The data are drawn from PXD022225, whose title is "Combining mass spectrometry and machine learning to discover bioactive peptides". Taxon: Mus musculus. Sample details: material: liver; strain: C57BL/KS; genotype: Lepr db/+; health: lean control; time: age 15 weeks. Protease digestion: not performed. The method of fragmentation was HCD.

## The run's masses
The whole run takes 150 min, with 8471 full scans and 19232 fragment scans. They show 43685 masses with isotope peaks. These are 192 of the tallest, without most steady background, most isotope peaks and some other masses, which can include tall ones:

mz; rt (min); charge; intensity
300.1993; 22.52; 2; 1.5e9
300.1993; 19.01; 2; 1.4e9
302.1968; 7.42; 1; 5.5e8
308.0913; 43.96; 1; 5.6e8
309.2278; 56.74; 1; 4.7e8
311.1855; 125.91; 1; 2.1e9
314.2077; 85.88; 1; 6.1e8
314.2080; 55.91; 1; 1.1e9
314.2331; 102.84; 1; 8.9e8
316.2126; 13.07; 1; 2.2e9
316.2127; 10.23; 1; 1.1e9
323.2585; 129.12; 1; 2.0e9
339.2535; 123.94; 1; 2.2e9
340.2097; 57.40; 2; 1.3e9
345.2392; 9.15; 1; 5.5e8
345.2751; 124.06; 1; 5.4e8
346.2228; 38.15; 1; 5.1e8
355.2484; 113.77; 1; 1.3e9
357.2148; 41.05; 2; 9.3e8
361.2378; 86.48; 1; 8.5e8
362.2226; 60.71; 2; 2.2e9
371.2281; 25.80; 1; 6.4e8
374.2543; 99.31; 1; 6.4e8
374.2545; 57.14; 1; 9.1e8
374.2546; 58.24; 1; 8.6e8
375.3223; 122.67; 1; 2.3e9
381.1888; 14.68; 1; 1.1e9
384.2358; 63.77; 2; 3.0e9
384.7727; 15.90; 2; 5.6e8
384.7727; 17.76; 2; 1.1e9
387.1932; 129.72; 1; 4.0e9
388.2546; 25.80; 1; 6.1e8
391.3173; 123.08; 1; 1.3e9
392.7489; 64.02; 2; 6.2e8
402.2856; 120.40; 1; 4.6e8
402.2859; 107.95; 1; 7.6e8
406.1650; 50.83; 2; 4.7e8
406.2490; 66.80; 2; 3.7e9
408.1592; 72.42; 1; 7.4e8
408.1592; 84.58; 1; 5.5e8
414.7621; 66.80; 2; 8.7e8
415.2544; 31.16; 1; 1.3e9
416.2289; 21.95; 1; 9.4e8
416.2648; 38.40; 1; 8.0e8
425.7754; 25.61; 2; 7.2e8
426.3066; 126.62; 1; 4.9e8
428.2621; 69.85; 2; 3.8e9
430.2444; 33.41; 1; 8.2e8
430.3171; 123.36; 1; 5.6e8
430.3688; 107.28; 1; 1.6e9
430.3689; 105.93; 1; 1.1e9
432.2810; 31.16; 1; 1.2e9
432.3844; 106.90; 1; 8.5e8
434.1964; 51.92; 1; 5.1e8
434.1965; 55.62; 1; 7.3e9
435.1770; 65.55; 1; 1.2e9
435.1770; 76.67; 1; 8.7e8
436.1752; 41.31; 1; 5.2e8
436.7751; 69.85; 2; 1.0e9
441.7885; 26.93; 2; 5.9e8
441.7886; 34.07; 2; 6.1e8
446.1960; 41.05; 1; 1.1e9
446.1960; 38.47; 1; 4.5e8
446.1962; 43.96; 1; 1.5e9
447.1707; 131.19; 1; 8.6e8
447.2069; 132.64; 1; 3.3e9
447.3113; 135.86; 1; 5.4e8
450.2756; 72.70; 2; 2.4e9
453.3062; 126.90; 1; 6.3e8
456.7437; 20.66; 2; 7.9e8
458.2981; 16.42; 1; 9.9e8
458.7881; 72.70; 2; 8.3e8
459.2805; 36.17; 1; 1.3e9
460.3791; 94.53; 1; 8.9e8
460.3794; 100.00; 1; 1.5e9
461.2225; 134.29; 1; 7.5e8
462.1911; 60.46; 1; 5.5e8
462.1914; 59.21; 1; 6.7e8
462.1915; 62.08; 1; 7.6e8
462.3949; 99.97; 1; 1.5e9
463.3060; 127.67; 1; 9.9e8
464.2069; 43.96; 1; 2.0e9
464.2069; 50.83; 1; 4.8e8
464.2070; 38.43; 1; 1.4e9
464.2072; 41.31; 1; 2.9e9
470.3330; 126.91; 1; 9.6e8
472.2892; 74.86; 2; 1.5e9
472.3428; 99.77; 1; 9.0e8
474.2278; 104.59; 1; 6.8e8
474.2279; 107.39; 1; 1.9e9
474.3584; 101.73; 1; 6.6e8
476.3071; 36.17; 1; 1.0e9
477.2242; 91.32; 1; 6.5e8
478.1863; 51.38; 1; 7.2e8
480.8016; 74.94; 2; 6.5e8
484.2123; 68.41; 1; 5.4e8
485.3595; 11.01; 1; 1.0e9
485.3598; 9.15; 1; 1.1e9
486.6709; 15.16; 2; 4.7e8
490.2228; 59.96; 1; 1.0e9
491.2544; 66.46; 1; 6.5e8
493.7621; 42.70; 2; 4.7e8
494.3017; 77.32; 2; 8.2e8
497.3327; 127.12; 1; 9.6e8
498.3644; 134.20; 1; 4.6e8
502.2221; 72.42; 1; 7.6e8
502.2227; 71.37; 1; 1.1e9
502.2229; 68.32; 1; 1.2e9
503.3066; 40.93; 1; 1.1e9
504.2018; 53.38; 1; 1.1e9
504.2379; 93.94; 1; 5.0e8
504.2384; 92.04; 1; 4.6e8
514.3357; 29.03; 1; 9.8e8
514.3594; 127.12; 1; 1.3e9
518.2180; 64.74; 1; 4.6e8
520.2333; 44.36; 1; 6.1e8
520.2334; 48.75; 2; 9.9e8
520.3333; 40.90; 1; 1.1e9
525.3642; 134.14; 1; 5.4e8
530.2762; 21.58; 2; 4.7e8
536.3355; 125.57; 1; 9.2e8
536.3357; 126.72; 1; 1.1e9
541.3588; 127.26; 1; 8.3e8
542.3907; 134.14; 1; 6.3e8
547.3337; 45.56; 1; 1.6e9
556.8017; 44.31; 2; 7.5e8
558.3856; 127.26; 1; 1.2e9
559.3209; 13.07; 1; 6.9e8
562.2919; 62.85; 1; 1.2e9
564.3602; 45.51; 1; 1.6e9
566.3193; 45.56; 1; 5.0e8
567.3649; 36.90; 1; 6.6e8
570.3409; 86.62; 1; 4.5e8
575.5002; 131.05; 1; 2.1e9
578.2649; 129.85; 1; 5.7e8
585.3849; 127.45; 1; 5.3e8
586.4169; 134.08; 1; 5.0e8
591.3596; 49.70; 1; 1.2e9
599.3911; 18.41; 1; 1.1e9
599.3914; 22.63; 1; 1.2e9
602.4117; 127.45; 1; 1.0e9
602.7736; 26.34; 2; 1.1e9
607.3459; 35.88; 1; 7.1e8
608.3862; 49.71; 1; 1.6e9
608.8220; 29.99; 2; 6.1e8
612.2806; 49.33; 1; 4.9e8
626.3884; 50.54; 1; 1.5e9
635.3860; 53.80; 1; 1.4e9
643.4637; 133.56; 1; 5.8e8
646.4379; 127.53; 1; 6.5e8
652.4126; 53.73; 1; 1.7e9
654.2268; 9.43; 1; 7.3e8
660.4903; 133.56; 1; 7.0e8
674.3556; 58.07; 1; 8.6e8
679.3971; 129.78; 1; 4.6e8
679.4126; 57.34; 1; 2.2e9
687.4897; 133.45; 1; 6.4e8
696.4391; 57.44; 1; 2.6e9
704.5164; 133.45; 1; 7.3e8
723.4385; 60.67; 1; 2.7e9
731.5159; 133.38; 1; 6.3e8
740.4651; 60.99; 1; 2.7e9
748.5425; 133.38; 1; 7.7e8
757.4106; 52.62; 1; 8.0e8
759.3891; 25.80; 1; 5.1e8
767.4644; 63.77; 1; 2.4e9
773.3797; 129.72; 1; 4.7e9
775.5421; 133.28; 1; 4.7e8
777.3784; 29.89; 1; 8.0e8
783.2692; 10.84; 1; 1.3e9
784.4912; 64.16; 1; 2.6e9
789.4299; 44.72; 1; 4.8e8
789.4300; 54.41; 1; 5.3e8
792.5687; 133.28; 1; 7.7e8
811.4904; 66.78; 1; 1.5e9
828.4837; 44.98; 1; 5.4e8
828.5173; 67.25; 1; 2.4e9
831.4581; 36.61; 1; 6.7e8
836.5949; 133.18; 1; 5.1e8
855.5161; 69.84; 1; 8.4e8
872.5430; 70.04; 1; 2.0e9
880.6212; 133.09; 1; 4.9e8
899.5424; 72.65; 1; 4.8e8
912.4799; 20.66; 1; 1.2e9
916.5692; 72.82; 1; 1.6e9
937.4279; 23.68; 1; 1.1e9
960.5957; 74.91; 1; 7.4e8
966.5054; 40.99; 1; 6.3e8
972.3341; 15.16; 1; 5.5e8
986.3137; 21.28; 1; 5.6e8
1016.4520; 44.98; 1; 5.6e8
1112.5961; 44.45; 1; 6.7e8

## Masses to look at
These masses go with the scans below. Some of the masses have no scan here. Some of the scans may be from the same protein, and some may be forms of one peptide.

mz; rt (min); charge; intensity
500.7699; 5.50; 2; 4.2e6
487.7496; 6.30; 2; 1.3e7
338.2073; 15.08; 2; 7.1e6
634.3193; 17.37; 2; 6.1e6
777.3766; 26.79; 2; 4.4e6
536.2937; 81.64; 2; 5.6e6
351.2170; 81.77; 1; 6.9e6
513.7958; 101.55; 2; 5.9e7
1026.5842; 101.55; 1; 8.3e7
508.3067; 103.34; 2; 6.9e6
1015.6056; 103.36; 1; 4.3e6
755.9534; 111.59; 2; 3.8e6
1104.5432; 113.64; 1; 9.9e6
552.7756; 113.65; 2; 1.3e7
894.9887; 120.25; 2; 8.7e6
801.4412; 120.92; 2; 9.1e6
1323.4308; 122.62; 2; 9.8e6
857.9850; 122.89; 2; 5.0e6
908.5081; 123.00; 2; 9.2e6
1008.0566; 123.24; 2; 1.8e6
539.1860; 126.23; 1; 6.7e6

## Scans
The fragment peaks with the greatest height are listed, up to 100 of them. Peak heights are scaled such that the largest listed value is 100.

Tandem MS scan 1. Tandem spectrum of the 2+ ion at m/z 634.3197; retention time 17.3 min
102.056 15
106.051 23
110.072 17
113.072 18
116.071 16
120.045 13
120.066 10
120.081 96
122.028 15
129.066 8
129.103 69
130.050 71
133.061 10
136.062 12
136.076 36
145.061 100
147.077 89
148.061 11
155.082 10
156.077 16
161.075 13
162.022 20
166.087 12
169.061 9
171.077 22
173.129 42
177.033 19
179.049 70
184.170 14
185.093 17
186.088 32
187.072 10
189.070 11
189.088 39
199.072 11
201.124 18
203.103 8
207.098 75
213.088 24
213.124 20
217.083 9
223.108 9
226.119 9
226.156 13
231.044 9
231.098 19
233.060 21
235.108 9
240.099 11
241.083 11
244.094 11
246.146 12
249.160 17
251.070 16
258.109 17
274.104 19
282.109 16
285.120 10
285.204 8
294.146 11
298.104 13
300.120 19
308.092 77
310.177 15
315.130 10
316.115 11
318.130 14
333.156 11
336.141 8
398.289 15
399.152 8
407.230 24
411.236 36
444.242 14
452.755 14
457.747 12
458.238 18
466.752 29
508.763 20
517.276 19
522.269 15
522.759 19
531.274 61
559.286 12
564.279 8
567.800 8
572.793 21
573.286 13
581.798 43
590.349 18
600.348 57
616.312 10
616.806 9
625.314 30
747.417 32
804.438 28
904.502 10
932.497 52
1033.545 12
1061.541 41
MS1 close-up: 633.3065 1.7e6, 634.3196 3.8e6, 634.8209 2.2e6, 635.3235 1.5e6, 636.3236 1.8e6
Suggested sequence: RKLSDFGQETS
Chance of being right: 99%
Protein: Phenylalanine-4-hydroxylase (Pah, P16331)
Fragment ions:
102.056: Imm-E
106.051: y1
120.081: Imm-F
189.088: y2-H2O
207.098: y2
285.204: b2
315.130: internal GQE
318.130: y3-H2O
333.156: internal FGQ
336.141: y3
398.289: b3
457.747: b8-H2O++
458.238: b8-NH3++
466.752: b8++
522.269: b9-H2O++
522.759: b9-NH3++
531.274: b9++
572.793: b10-H2O++
573.286: b10-NH3++
581.798: b10++
600.348: b5
625.314: precursor-H2O++
747.417: b6
804.438: b7
904.502: a8
932.497: b8
1033.545: a9
1061.541: b9

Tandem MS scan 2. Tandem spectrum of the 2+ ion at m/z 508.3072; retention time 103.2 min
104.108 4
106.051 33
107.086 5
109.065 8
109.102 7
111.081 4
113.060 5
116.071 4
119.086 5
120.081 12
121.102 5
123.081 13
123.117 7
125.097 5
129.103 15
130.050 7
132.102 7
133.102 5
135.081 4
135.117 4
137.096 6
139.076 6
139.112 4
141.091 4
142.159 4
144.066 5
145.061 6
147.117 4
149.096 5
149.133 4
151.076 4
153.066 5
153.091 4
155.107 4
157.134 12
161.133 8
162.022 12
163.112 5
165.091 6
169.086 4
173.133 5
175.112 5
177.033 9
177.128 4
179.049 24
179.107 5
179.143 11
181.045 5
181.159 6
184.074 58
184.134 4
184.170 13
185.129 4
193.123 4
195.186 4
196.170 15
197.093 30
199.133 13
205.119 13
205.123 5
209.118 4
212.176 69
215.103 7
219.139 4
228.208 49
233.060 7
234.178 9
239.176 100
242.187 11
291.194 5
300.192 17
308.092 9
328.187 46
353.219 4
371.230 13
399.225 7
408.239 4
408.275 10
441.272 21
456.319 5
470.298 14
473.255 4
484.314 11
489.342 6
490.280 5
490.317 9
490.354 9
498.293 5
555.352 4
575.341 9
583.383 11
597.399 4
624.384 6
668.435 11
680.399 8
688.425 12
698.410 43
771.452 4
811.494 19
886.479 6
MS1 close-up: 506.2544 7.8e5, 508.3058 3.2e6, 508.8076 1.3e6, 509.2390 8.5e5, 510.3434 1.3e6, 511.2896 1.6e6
Suggested sequence: [Acetyl]-TAIIKEIVS
Chance of being right: 99%
Protein: Phosphatidylinositol 3,4,5-trisphosphate 3-phosphatase and dual-specificity protein phosphatase PTEN (Pten, O08586)
Fragment ions:
106.051: y1
116.071: a1
144.066: b1
197.093: b2-H2O
205.119: y2
215.103: b2
300.192: a3
328.187: b3
353.219: internal IKE-H2O
371.230: internal IKE
441.272: b4
470.298: internal KEIV
484.314: internal IIKE
575.341: y5
680.399: b6-H2O
688.425: y6
698.410: b6
811.494: b7

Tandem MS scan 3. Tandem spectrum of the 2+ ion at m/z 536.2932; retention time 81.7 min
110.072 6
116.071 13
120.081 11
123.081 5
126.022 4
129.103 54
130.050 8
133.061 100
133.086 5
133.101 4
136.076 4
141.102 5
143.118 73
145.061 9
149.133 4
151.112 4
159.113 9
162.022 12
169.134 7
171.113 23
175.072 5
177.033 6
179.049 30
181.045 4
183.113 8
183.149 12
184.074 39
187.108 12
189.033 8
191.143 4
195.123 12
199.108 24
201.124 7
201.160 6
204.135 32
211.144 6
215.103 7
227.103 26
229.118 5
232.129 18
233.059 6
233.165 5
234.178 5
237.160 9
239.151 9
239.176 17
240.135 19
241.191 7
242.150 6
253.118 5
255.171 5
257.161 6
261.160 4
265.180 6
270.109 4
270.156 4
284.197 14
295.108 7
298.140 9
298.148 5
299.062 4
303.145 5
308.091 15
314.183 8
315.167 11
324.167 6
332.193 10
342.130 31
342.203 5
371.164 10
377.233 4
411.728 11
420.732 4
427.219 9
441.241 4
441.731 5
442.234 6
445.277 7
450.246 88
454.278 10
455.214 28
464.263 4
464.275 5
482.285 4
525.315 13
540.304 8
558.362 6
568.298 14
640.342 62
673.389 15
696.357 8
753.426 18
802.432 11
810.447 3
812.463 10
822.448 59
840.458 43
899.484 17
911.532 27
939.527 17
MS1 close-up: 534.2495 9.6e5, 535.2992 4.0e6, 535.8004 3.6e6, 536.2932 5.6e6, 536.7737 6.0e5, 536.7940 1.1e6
Suggested sequence: [Acetyl]-ARALADLSVN
Chance of being right: 99%
Protein: Carbohydrate-responsive element-binding protein (Mlxipl, Q99MZ3)
Fragment ions:
133.061: y1
215.103: y2-NH3
232.129: y2
270.156: b2
324.167: b3-NH3
411.728: b8-H2O++
420.732: b8++
454.278: b4
525.315: b5
640.342: b6
753.426: b7
802.432: y8
812.463: a8
822.448: b8-H2O
840.458: b8
911.532: a9
939.527: b9

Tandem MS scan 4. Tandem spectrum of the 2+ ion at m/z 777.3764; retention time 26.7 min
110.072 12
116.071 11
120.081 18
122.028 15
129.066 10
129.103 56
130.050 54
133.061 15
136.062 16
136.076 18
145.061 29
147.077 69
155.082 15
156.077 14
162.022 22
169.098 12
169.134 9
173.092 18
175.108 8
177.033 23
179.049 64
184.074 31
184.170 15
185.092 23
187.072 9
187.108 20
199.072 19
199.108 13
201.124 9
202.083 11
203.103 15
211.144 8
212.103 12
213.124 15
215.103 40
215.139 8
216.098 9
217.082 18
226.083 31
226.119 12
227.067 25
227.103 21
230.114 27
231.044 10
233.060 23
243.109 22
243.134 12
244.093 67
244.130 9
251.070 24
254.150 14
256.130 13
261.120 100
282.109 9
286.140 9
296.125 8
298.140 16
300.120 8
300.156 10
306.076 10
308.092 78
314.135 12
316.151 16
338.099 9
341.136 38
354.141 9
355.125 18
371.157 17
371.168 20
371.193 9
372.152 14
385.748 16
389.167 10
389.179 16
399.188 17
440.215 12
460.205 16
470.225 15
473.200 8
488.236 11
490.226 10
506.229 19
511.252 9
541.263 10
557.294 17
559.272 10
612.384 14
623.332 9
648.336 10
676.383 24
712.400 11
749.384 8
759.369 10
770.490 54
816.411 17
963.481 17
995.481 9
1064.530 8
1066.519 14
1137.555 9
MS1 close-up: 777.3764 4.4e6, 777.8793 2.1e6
Suggested sequence: VDTTAAKEFTTQNQ
Chance of being right: 99%
Protein: LIM domain and actin-binding protein 1 (Lima1, Q9ERG0)
Fragment ions:
120.081: Imm-F
129.066: y1-H2O
130.050: y1-NH3
147.077: y1
187.108: a2
215.103: b2
226.119: internal TAA-H2O
243.109: y2-H2O
244.093: y2-NH3
244.130: internal TAA
261.120: y2
298.140: b3-H2O
316.151: b3
371.168: y3-H2O
372.152: y3-NH3
389.167: internal DTTA
389.179: y3
399.188: b4-H2O
470.225: b5-H2O
473.200: y4-NH3
488.236: b5
490.226: y4
541.263: b6-H2O
559.272: b6
816.411: b8
963.481: b9
995.481: y8
1064.530: b10
1066.519: y9
1137.555: y10

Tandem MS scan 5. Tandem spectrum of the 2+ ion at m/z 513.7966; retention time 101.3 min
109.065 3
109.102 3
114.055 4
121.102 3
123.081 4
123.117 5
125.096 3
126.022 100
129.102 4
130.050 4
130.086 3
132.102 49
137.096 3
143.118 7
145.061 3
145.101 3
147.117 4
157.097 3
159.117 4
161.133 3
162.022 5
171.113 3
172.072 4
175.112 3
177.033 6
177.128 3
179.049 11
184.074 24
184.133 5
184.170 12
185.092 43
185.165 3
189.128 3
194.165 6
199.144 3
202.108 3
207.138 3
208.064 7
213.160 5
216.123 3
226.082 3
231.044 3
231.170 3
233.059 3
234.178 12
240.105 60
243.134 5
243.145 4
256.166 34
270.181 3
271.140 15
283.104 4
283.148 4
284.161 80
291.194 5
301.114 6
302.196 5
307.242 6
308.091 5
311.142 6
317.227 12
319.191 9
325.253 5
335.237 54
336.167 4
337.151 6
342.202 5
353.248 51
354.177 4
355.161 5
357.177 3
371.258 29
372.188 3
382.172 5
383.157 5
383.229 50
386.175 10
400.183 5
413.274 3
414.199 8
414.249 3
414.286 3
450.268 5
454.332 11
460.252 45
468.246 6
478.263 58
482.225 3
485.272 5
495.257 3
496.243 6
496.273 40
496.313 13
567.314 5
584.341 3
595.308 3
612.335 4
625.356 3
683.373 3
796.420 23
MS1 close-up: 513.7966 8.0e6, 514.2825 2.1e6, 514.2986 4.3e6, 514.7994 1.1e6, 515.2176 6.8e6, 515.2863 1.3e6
Suggested sequence: [Acetyl]-AAVVLENGVL
Chance of being right: 99%
Protein: Phenylalanine-4-hydroxylase (Pah, P16331)
Fragment ions:
114.055: b1
132.102: y1
157.097: a2
185.092: b2
213.160: y2-H2O
231.170: y2
256.166: a3
270.181: y3-H2O
271.140: internal NGV
283.104: internal ENG-H2O
284.161: b3
301.114: internal ENG
342.202: internal VLE
357.177: internal LEN
383.229: b4
400.183: internal ENGV
414.199: internal LENG
496.313: b5
625.356: b6
796.420: b8

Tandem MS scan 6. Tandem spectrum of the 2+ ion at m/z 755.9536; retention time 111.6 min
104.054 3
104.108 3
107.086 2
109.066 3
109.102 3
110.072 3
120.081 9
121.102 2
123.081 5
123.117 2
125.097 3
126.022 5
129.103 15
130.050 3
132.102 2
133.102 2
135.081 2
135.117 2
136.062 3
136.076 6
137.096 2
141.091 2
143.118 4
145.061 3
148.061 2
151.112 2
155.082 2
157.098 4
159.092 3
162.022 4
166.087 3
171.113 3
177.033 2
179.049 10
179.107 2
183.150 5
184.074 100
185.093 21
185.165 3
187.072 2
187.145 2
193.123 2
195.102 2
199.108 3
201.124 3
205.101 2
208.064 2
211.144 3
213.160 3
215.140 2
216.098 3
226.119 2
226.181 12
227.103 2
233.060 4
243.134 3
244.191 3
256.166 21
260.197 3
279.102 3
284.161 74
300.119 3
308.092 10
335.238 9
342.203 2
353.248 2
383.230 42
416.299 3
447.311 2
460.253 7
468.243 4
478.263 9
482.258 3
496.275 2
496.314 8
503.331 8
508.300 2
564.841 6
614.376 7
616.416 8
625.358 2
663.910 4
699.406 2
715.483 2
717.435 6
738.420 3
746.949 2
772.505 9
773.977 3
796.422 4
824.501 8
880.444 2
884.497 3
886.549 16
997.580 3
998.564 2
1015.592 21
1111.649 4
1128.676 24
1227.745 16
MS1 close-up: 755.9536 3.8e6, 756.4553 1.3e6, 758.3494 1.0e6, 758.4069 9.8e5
Relative to scan 5, this peptide measures about 484.31 Da heavier. Shared peaks include scan 5's b2, b3, b4, b5, b6, b8 and y1. Moved by the same mass: that scan's y2 to 715.483 (y6 here).
Suggested sequence: [Acetyl]-AAVVLENGVLSRKL
Chance of being right: 99%
Protein: Phenylalanine-4-hydroxylase (Pah, P16331)
Fragment ions:
132.102: y1
143.118: internal AV-CO
157.098: a2
171.113: internal AV
185.093: b2
185.165: internal VL-CO
201.124: internal LS
213.160: internal VL
215.140: internal LE-CO
243.134: internal LE
256.166: a3
260.197: y2
284.161: b3
342.203: internal VLE
383.230: b4
416.299: y3
496.314: b5
503.331: y4
508.300: y9++
564.841: y10++
614.376: y11++
616.416: y5
625.358: b6
663.910: y12++
715.483: y6
746.949: precursor-H2O++
772.505: y7
796.422: b8
886.549: y8
997.580: y9-H2O
998.564: y9-NH3
1015.592: y9
1111.649: y10-NH3
1128.676: y10
1227.745: y11

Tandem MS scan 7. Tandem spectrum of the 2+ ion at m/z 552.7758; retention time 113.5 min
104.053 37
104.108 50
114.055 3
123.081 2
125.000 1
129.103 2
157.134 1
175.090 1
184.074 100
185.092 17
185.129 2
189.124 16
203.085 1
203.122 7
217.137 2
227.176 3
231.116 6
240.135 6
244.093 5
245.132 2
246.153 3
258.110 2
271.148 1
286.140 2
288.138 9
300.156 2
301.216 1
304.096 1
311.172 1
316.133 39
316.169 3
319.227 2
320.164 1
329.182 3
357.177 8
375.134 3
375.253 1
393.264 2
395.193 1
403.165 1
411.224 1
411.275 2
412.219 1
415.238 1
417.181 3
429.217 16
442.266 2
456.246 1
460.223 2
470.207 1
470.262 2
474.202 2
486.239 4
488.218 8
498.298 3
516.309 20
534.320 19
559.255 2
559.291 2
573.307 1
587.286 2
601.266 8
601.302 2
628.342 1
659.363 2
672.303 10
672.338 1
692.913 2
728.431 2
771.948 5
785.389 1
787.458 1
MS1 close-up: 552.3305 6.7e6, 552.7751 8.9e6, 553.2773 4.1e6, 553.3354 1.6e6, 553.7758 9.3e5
Suggested sequence: [Acetyl]-AAMLGDAIMVA
Chance of being right: 99%
Protein: Atypical kinase COQ8A, mitochondrial (Coq8a, Q60936)
Fragment ions:
104.053: Imm-M
114.055: b1
185.092: b2
189.124: y2
244.093: internal GDA
286.140: internal LGD
288.138: a3
300.156: internal DAI
316.133: b3
316.169: internal AML
320.164: y3
357.177: internal LGDA
415.238: y4-H2O
417.181: internal MLGD
429.217: b4
486.239: b5
601.266: b6
601.302: y6-H2O
672.303: b7
785.389: b8

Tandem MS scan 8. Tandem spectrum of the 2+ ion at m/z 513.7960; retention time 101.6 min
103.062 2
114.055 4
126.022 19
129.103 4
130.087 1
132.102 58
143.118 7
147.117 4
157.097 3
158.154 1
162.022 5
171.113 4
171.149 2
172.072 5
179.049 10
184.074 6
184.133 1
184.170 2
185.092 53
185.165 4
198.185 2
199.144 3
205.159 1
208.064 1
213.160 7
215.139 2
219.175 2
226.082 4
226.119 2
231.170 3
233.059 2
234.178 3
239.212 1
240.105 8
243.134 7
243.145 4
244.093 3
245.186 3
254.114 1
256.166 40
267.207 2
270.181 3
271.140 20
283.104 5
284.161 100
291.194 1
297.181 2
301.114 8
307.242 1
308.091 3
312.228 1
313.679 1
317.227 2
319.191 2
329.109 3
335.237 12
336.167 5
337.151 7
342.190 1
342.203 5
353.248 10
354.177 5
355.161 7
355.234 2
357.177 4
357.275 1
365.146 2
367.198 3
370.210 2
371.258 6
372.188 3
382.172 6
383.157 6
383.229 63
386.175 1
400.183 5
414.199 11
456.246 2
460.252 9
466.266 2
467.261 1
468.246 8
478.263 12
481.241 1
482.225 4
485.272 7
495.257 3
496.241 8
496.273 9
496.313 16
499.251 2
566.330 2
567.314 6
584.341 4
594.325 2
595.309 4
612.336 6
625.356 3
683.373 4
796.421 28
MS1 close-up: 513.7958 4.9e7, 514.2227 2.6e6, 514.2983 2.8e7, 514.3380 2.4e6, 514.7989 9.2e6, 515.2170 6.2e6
Same precursor as scan 5 and at about the same time. Recurring here: that scan's b2, b3, b4, b5, b6, b8, y1 and y2.
Suggested sequence: [Acetyl]-AAVVLENGVL
Chance of being right: 99%
Protein: Phenylalanine-4-hydroxylase (Pah, P16331)
Fragment ions:
114.055: b1
132.102: y1
143.118: internal AV-CO
157.097: a2
171.113: internal AV
171.149: internal VV-CO
172.072: internal NG
185.092: b2
199.144: internal VV
213.160: y2-H2O
215.139: internal LE-CO
226.082: internal EN-H2O
231.170: y2
243.134: internal LE
244.093: internal EN
256.166: a3
270.181: y3-H2O
271.140: internal NGV
283.104: internal ENG-H2O
284.161: b3
301.114: internal ENG
312.228: internal VVL
342.203: internal VLE
355.234: a4
357.177: internal LEN
383.229: b4
400.183: internal ENGV
414.199: internal LENG
456.246: internal VLEN
496.313: b5
625.356: b6
796.421: b8

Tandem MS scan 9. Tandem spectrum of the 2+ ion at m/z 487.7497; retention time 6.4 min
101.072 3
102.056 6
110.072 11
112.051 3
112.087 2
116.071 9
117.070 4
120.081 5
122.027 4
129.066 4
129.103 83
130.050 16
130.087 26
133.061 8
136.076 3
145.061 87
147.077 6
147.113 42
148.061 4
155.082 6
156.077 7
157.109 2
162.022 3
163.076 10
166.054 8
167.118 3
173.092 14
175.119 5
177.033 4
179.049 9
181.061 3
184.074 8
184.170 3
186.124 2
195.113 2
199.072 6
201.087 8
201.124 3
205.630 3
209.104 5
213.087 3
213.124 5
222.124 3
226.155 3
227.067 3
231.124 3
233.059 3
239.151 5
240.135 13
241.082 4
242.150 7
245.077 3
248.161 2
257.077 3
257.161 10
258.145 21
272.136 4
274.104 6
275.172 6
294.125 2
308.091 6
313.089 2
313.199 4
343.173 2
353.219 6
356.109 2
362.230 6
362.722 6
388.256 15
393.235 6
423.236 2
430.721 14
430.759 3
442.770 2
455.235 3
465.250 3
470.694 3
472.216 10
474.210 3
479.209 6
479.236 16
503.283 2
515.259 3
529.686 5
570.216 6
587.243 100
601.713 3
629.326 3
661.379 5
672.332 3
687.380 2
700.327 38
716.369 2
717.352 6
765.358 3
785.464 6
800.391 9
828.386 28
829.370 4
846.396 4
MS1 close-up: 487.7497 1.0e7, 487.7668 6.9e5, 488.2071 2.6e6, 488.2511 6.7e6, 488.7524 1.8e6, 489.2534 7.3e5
Suggested sequence: RDAEDLQK
Chance of being right: 99%
Protein: Apolipoprotein E (Apoe, P08226)
Fragment ions:
101.072: Imm-Q
102.056: Imm-E
112.087: Imm-R-NH3
129.103: y1-H2O
130.087: y1-NH3
147.113: y1
257.161: y2-H2O
258.145: y2-NH3
272.136: b2
275.172: y2
294.125: b5++
343.173: b3
388.256: y3
472.216: b4
479.236: precursor-NH3++
503.283: y4
570.216: b5-NH3
587.243: b5
672.332: a6
700.327: b6
800.391: a7
828.386: b7

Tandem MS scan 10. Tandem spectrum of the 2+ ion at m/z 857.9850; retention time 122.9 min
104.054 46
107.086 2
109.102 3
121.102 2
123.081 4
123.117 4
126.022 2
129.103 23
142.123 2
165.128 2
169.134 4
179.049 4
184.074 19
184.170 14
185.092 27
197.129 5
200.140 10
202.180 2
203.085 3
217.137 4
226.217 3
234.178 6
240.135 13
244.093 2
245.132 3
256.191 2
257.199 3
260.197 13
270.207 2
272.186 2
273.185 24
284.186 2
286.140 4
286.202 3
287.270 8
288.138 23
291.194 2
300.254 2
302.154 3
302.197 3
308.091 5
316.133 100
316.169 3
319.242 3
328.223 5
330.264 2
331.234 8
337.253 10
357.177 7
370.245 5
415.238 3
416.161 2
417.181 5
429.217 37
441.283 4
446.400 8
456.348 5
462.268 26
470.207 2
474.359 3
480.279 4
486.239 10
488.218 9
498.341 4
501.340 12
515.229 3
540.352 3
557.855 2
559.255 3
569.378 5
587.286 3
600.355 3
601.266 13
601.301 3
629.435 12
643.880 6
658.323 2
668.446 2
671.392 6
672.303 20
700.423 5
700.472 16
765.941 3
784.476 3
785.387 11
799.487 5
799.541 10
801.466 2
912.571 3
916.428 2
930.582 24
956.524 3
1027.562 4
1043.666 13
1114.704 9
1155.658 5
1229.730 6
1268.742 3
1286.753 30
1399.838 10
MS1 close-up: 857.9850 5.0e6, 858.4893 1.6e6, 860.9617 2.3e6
Against scan 7, this peptide measures about 610.42 Da heavier. Recurring here: that scan's b2, b3, b4, b5, b6, b7 and b8. Shifted by that mass: that scan's y2 to 799.541 (y8 here), y3 to 930.582 (y9 here).
Suggested sequence: [Acetyl]-AAMLGDAIMVAKGLAKL
Chance of being right: 99%
Protein: Atypical kinase COQ8A, mitochondrial (Coq8a, Q60936)
Fragment ions:
104.054: Imm-M
185.092: b2
200.140: internal AK
203.085: internal AM
217.137: internal ML-CO
244.093: internal GDA
245.132: internal ML
260.197: y2
286.140: internal LGD
288.138: a3
302.154: internal MLG
316.133: b3
316.169: internal AML
331.234: y3
357.177: internal LGDA
370.245: internal AKGL
415.238: internal AIMV
417.181: internal MLGD
429.217: b4
486.239: b5
501.340: y5
557.855: y11++
601.266: b6
629.435: y6
643.880: y13++
672.303: b7
700.423: y14++
700.472: y7
765.941: y15++
785.387: b8
799.541: y8
801.466: y16++
916.428: b9
930.582: y9
1043.666: y10
1114.704: y11
1229.730: y12
1268.742: y13-H2O
1286.753: y13
1399.838: y14

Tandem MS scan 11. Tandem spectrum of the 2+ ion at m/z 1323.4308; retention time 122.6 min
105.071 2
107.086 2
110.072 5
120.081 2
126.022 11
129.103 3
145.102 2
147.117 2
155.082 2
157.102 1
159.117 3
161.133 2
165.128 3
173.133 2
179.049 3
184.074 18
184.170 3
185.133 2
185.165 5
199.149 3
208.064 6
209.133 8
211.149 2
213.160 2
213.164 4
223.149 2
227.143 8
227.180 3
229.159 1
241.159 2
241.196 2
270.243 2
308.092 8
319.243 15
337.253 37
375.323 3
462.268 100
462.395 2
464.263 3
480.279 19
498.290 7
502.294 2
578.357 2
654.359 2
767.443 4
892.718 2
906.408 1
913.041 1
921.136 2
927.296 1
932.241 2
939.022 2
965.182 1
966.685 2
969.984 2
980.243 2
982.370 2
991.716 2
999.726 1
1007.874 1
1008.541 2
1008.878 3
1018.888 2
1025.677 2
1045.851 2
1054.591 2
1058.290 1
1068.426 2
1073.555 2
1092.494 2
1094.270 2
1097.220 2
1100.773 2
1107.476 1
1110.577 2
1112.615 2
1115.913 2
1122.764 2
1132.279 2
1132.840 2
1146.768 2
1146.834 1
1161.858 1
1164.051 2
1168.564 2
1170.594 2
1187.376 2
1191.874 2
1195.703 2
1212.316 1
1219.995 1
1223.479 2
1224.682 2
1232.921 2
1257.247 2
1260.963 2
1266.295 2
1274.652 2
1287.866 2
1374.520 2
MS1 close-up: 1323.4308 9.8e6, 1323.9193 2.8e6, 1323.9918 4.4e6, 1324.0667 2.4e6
Suggested sequence: no reliable match

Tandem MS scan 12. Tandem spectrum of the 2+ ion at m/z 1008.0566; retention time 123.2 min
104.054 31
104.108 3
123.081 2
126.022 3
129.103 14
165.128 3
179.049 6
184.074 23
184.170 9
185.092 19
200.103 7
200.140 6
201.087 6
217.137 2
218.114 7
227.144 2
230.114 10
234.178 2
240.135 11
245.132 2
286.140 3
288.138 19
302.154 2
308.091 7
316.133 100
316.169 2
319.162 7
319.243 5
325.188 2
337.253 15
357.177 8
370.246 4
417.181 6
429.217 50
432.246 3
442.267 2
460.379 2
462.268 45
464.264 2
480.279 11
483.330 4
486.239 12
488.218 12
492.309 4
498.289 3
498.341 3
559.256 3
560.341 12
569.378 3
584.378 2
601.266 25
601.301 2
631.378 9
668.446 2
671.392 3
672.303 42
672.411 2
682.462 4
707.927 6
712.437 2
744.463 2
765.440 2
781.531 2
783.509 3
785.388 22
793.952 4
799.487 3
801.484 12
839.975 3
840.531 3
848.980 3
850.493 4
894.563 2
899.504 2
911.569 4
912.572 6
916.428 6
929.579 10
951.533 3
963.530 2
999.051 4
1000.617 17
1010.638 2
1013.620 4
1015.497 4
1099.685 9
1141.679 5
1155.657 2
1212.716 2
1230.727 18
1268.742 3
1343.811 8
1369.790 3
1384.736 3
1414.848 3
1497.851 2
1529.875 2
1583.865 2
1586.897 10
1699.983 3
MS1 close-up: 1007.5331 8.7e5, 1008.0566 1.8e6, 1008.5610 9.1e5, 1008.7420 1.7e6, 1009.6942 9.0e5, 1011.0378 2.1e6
Relative to scan 10, the neutral mass is about 300.14 Da heavier. The peaks in common include scan 10's b2, b3, b4, b5, b6, b7, b8 and b9. Moved by the same mass: that scan's y2 to 560.341 (y5 here), y3 to 631.378 (y6 here), y5 to 801.484 (y8 here), y6 to 929.579 (y9 here), y7 to 1000.617 (y10 here).
Suggested sequence: [Acetyl]-AAMLGDAIMVAKGLAKLTQA
Chance of being right: 99%
Protein: Atypical kinase COQ8A, mitochondrial (Coq8a, Q60936)
Fragment ions:
104.054: Imm-M
185.092: b2
200.103: y2-H2O
200.140: internal AK
201.087: y2-NH3
217.137: internal ML-CO
218.114: y2
230.114: internal TQ
245.132: internal ML
286.140: internal LGD
288.138: a3
302.154: internal MLG
316.133: b3
316.169: internal AML
319.162: y3
357.177: internal LGDA
370.246: internal AKGL
417.181: internal MLGD
429.217: b4
432.246: y4
486.239: b5
560.341: y5
601.266: b6
631.378: y6
672.303: b7
672.411: y13++
707.927: y14++
744.463: y7
765.440: y15++
785.388: b8
793.952: y16++
801.484: y8
839.975: b17-H2O++
848.980: b17++
850.493: y17++
899.504: b18++
911.569: y9-H2O
916.428: b9
929.579: y9
951.533: y19++
963.530: b19++
999.051: precursor-H2O++
1000.617: y10
1015.497: b10
1099.685: y11
1212.716: y12-H2O
1230.727: y12
1343.811: y13
1384.736: b14
1414.848: y14
1529.875: y15
1583.865: b16
1586.897: y16
1699.983: y17

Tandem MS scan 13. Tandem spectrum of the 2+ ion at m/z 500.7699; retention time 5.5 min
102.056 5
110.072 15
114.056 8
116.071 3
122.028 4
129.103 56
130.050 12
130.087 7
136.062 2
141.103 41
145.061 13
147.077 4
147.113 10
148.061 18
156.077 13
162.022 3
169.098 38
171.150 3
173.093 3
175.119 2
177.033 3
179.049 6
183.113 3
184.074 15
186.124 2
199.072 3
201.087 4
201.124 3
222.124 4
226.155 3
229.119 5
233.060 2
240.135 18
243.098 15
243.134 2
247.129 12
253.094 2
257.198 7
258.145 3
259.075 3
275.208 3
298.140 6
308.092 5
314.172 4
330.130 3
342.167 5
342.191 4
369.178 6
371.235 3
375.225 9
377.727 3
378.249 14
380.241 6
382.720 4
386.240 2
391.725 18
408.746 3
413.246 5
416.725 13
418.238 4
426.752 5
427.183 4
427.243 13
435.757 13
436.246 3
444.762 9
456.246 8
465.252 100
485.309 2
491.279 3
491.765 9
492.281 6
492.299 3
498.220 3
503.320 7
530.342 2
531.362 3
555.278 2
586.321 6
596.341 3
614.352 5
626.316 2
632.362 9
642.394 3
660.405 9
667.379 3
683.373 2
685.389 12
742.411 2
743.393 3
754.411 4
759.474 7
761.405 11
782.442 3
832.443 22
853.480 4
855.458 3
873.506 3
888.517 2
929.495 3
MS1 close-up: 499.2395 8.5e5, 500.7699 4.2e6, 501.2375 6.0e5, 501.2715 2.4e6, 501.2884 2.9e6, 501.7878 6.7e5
Suggested sequence: APAEEKKVE
Chance of being right: 99%
Protein: Large ribosomal subunit protein P1 (Rplp1, P47955)
Fragment ions:
102.056: Imm-E
130.050: y1-H2O
141.103: a2
148.061: y1
169.098: b2
173.093: internal AE-CO
201.087: internal AE
222.124: b3-H2O
229.119: y2-H2O
240.135: b3
247.129: y2
257.198: internal KK
258.145: internal EK
298.140: internal PAE
330.130: internal AEE
369.178: b4
375.225: y3
386.240: internal EKK
416.725: y7++
418.238: b8-H2O++
427.183: internal PAEE
427.243: b8++
456.246: y8-H2O++
465.252: y8++
485.309: y4-H2O
491.765: precursor-H2O++
498.220: b5
503.320: y4
555.278: internal PAEEK
614.352: y5-H2O
626.316: b6
632.362: y5
683.373: internal PAEEKK
743.393: y6-H2O
754.411: b7
761.405: y6
832.443: y7
853.480: b8
929.495: y8

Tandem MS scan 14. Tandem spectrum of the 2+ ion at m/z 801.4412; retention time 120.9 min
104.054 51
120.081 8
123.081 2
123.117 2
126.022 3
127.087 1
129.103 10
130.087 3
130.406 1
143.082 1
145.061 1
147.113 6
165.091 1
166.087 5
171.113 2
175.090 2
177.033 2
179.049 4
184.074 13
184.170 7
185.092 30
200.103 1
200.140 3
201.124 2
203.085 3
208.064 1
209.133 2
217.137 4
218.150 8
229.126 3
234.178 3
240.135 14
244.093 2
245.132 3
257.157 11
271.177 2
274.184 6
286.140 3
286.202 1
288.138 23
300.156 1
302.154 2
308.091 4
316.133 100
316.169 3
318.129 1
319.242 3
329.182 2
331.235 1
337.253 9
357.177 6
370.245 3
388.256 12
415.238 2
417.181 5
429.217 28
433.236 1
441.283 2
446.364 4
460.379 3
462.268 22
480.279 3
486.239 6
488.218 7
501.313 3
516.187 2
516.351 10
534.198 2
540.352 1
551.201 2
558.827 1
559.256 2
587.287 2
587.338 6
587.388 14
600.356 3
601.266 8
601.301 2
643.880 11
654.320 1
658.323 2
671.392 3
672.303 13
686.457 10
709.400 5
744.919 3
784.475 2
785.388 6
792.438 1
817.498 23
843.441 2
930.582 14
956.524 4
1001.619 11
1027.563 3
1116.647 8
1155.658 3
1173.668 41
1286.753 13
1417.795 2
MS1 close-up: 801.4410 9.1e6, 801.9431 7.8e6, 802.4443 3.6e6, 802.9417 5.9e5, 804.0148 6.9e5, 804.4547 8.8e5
Relative to scan 10, the neutral mass is about 113.09 Da lighter. Recurring here: that scan's b2, b3, b4, b5, b6, b7 and b8. Moved by the same mass: that scan's y2 to 147.113 (y1 here), y3 to 218.150 (y2 here), y5 to 388.256 (y4 here), y6 to 516.351 (y5 here), y7 to 587.388 (y6 here).
Suggested sequence: [Acetyl]-AAMLGDAIMVAKGLAK
Chance of being right: 99%
Protein: Atypical kinase COQ8A, mitochondrial (Coq8a, Q60936)
Fragment ions:
104.054: Imm-M
129.103: y1-H2O
130.087: y1-NH3
147.113: y1
171.113: internal LG
175.090: internal AM-CO
185.092: b2
200.140: y2-H2O
201.124: y2-NH3
203.085: internal AM
217.137: internal ML-CO
218.150: y2
244.093: internal GDA
245.132: internal ML
286.140: internal LGD
288.138: a3
300.156: internal DAI
302.154: internal MLG
316.133: b3
316.169: internal AML
331.235: y3
357.177: internal LGDA
370.245: y4-H2O
388.256: y4
415.238: internal AIMV
417.181: internal MLGD
429.217: b4
486.239: b5
501.313: y10++
516.351: y5
558.827: y11++
587.338: y12++
587.388: y6
601.266: b6
643.880: y13++
672.303: b7
686.457: y7
709.400: y14++
744.919: y15++
785.388: b8
792.438: precursor-H2O++
817.498: y8
930.582: y9
1001.619: y10
1116.647: y11
1155.658: y12-H2O
1173.668: y12
1286.753: y13
1417.795: y14

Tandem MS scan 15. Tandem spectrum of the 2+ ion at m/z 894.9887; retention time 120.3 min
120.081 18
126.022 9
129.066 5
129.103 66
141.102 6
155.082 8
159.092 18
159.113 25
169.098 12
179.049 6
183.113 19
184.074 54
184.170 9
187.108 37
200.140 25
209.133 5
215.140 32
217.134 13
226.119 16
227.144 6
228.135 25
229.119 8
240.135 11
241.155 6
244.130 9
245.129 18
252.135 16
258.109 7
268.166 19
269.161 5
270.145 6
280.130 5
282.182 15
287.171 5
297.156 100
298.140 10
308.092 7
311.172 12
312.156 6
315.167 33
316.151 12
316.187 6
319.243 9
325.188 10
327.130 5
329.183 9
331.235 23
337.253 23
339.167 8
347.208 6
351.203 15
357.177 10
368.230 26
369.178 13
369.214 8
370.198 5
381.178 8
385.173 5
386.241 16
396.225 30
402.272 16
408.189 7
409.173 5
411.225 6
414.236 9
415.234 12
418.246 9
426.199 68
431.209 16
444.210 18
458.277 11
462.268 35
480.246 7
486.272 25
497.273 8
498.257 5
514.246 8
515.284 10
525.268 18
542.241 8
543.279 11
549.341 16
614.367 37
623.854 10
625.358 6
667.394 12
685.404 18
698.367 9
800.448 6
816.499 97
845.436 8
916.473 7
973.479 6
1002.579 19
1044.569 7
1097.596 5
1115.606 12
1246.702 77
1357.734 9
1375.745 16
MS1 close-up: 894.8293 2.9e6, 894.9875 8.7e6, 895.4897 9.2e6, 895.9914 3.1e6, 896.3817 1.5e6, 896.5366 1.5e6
Suggested sequence: AGVSVEPFWPGLFAKAL
Chance of being right: 99%
Protein: Large ribosomal subunit protein P1 (Rplp1, P47955)
Fragment ions:
120.081: Imm-F
129.066: b2
159.092: Imm-W
200.140: a3
226.119: internal GVS-H2O
228.135: b3
244.130: internal GVS
268.166: internal PGL
287.171: a4
297.156: b4-H2O
298.140: internal SVE-H2O
315.167: b4
316.151: internal SVE
331.235: y3
347.208: internal FAK
386.241: a5
396.225: b5-H2O
402.272: y4
414.236: b5
415.234: internal PGLF
418.246: internal FAKA
431.209: internal PFW
486.272: internal PGLFA
515.284: a6
525.268: b6-H2O
543.279: b6
549.341: y5
614.367: internal PGLFAK
623.854: y11++
698.367: internal PFWPGL
816.499: y8
973.479: b9
1002.579: y9
1246.702: y11
1357.734: y12-H2O
1375.745: y12

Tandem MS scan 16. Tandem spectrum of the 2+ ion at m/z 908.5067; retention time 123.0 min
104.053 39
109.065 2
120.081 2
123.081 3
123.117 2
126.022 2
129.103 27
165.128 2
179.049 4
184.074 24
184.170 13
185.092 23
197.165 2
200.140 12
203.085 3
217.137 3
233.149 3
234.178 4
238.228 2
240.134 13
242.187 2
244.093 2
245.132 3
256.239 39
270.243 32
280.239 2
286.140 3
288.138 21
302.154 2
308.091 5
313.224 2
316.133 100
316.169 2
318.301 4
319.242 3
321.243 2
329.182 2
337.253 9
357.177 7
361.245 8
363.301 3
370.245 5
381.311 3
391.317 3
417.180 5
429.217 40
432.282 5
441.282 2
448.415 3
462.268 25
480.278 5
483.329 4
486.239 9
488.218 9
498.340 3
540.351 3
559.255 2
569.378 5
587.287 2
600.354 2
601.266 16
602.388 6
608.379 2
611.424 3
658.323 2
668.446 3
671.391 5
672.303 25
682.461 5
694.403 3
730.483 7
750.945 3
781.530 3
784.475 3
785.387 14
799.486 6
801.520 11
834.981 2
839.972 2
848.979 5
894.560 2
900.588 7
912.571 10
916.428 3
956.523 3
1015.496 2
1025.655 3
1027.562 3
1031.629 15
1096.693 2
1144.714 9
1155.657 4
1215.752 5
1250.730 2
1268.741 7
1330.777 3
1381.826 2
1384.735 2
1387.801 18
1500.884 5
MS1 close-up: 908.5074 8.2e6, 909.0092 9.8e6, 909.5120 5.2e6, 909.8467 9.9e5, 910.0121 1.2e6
Against scan 10, the neutral mass is about 101.04 Da heavier. Recurring here: that scan's b2, b3, b4, b5, b6, b7, b8 and b9. Moved by the same mass: scan 10's y2 to 361.245 (y3 here), y3 to 432.282 (y4 here), y5 to 602.388 (y6 here), y6 to 730.483 (y7 here), y7 to 801.520 (y8 here).
Suggested sequence: [Acetyl]-AAMLGDAIMVAKGLAKLT
Chance of being right: 99%
Protein: Atypical kinase COQ8A, mitochondrial (Coq8a, Q60936)
Fragment ions:
104.053: Imm-M
185.092: b2
200.140: internal AK
203.085: internal AM
217.137: internal ML-CO
233.149: y2
242.187: internal KL
244.093: internal GDA
245.132: internal ML
286.140: internal LGD
288.138: a3
302.154: internal MLG
313.224: internal LAK
316.133: b3
316.169: internal AML
357.177: internal LGDA
361.245: y3
370.245: internal AKGL
417.180: internal MLGD
429.217: b4
432.282: y4
486.239: b5
601.266: b6
602.388: y6
608.379: y12++
672.303: b7
694.403: y14++
730.483: y7
750.945: y15++
785.387: b8
801.520: y8
839.972: b17-H2O++
848.979: b17++
900.588: y9
916.428: b9
1015.496: b10
1031.629: y10
1144.714: y11
1215.752: y12
1330.777: y13
1384.735: b14
1387.801: y14
1500.884: y15

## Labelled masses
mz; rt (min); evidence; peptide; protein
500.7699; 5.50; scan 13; APAEEKKVE; Rplp1
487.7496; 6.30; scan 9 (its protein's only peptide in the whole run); RDAEDLQK; Apoe (rests on one peptide)
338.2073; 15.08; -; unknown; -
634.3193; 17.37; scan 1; RKLSDFGQETS; Pah
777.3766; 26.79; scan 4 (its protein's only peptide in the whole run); VDTTAAKEFTTQNQ; Lima1 (rests on one peptide)
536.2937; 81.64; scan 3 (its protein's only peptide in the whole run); [Acetyl]-ARALADLSVN; Mlxipl (rests on one peptide)
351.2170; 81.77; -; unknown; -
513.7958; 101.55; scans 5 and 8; [Acetyl]-AAVVLENGVL; Pah
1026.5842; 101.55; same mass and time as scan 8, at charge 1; [Acetyl]-AAVVLENGVL; Pah
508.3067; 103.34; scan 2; [Acetyl]-TAIIKEIVS; Pten
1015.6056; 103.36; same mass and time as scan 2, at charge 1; [Acetyl]-TAIIKEIVS; Pten
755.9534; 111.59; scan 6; [Acetyl]-AAVVLENGVLSRKL; Pah
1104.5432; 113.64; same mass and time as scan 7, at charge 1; [Acetyl]-AAMLGDAIMVA; Coq8a
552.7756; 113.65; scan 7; [Acetyl]-AAMLGDAIMVA; Coq8a
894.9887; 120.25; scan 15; AGVSVEPFWPGLFAKAL; Rplp1
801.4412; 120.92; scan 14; [Acetyl]-AAMLGDAIMVAKGLAK; Coq8a
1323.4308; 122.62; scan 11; unknown; -
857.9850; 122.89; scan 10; [Acetyl]-AAMLGDAIMVAKGLAKL; Coq8a
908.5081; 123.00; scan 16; [Acetyl]-AAMLGDAIMVAKGLAKLT; Coq8a
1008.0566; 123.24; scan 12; [Acetyl]-AAMLGDAIMVAKGLAKLTQA; Coq8a
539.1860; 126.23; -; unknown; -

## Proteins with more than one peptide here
- Scans 1, 5, 6 and 8: 3 peptides of Phenylalanine-4-hydroxylase (Pah, P16331). These scans cover residues 2-23 of its 453 residues.
- Scans 7, 10, 12, 14 and 16: 5 peptides of Atypical kinase COQ8A, mitochondrial (Coq8a, Q60936). These scans cover residues 2-21 of its 645 residues.
- Scans 13 and 15: 2 peptides of Large ribosomal subunit protein P1 (Rplp1, P47955). These scans cover residues 35-51 and 87-95 of its 114 residues.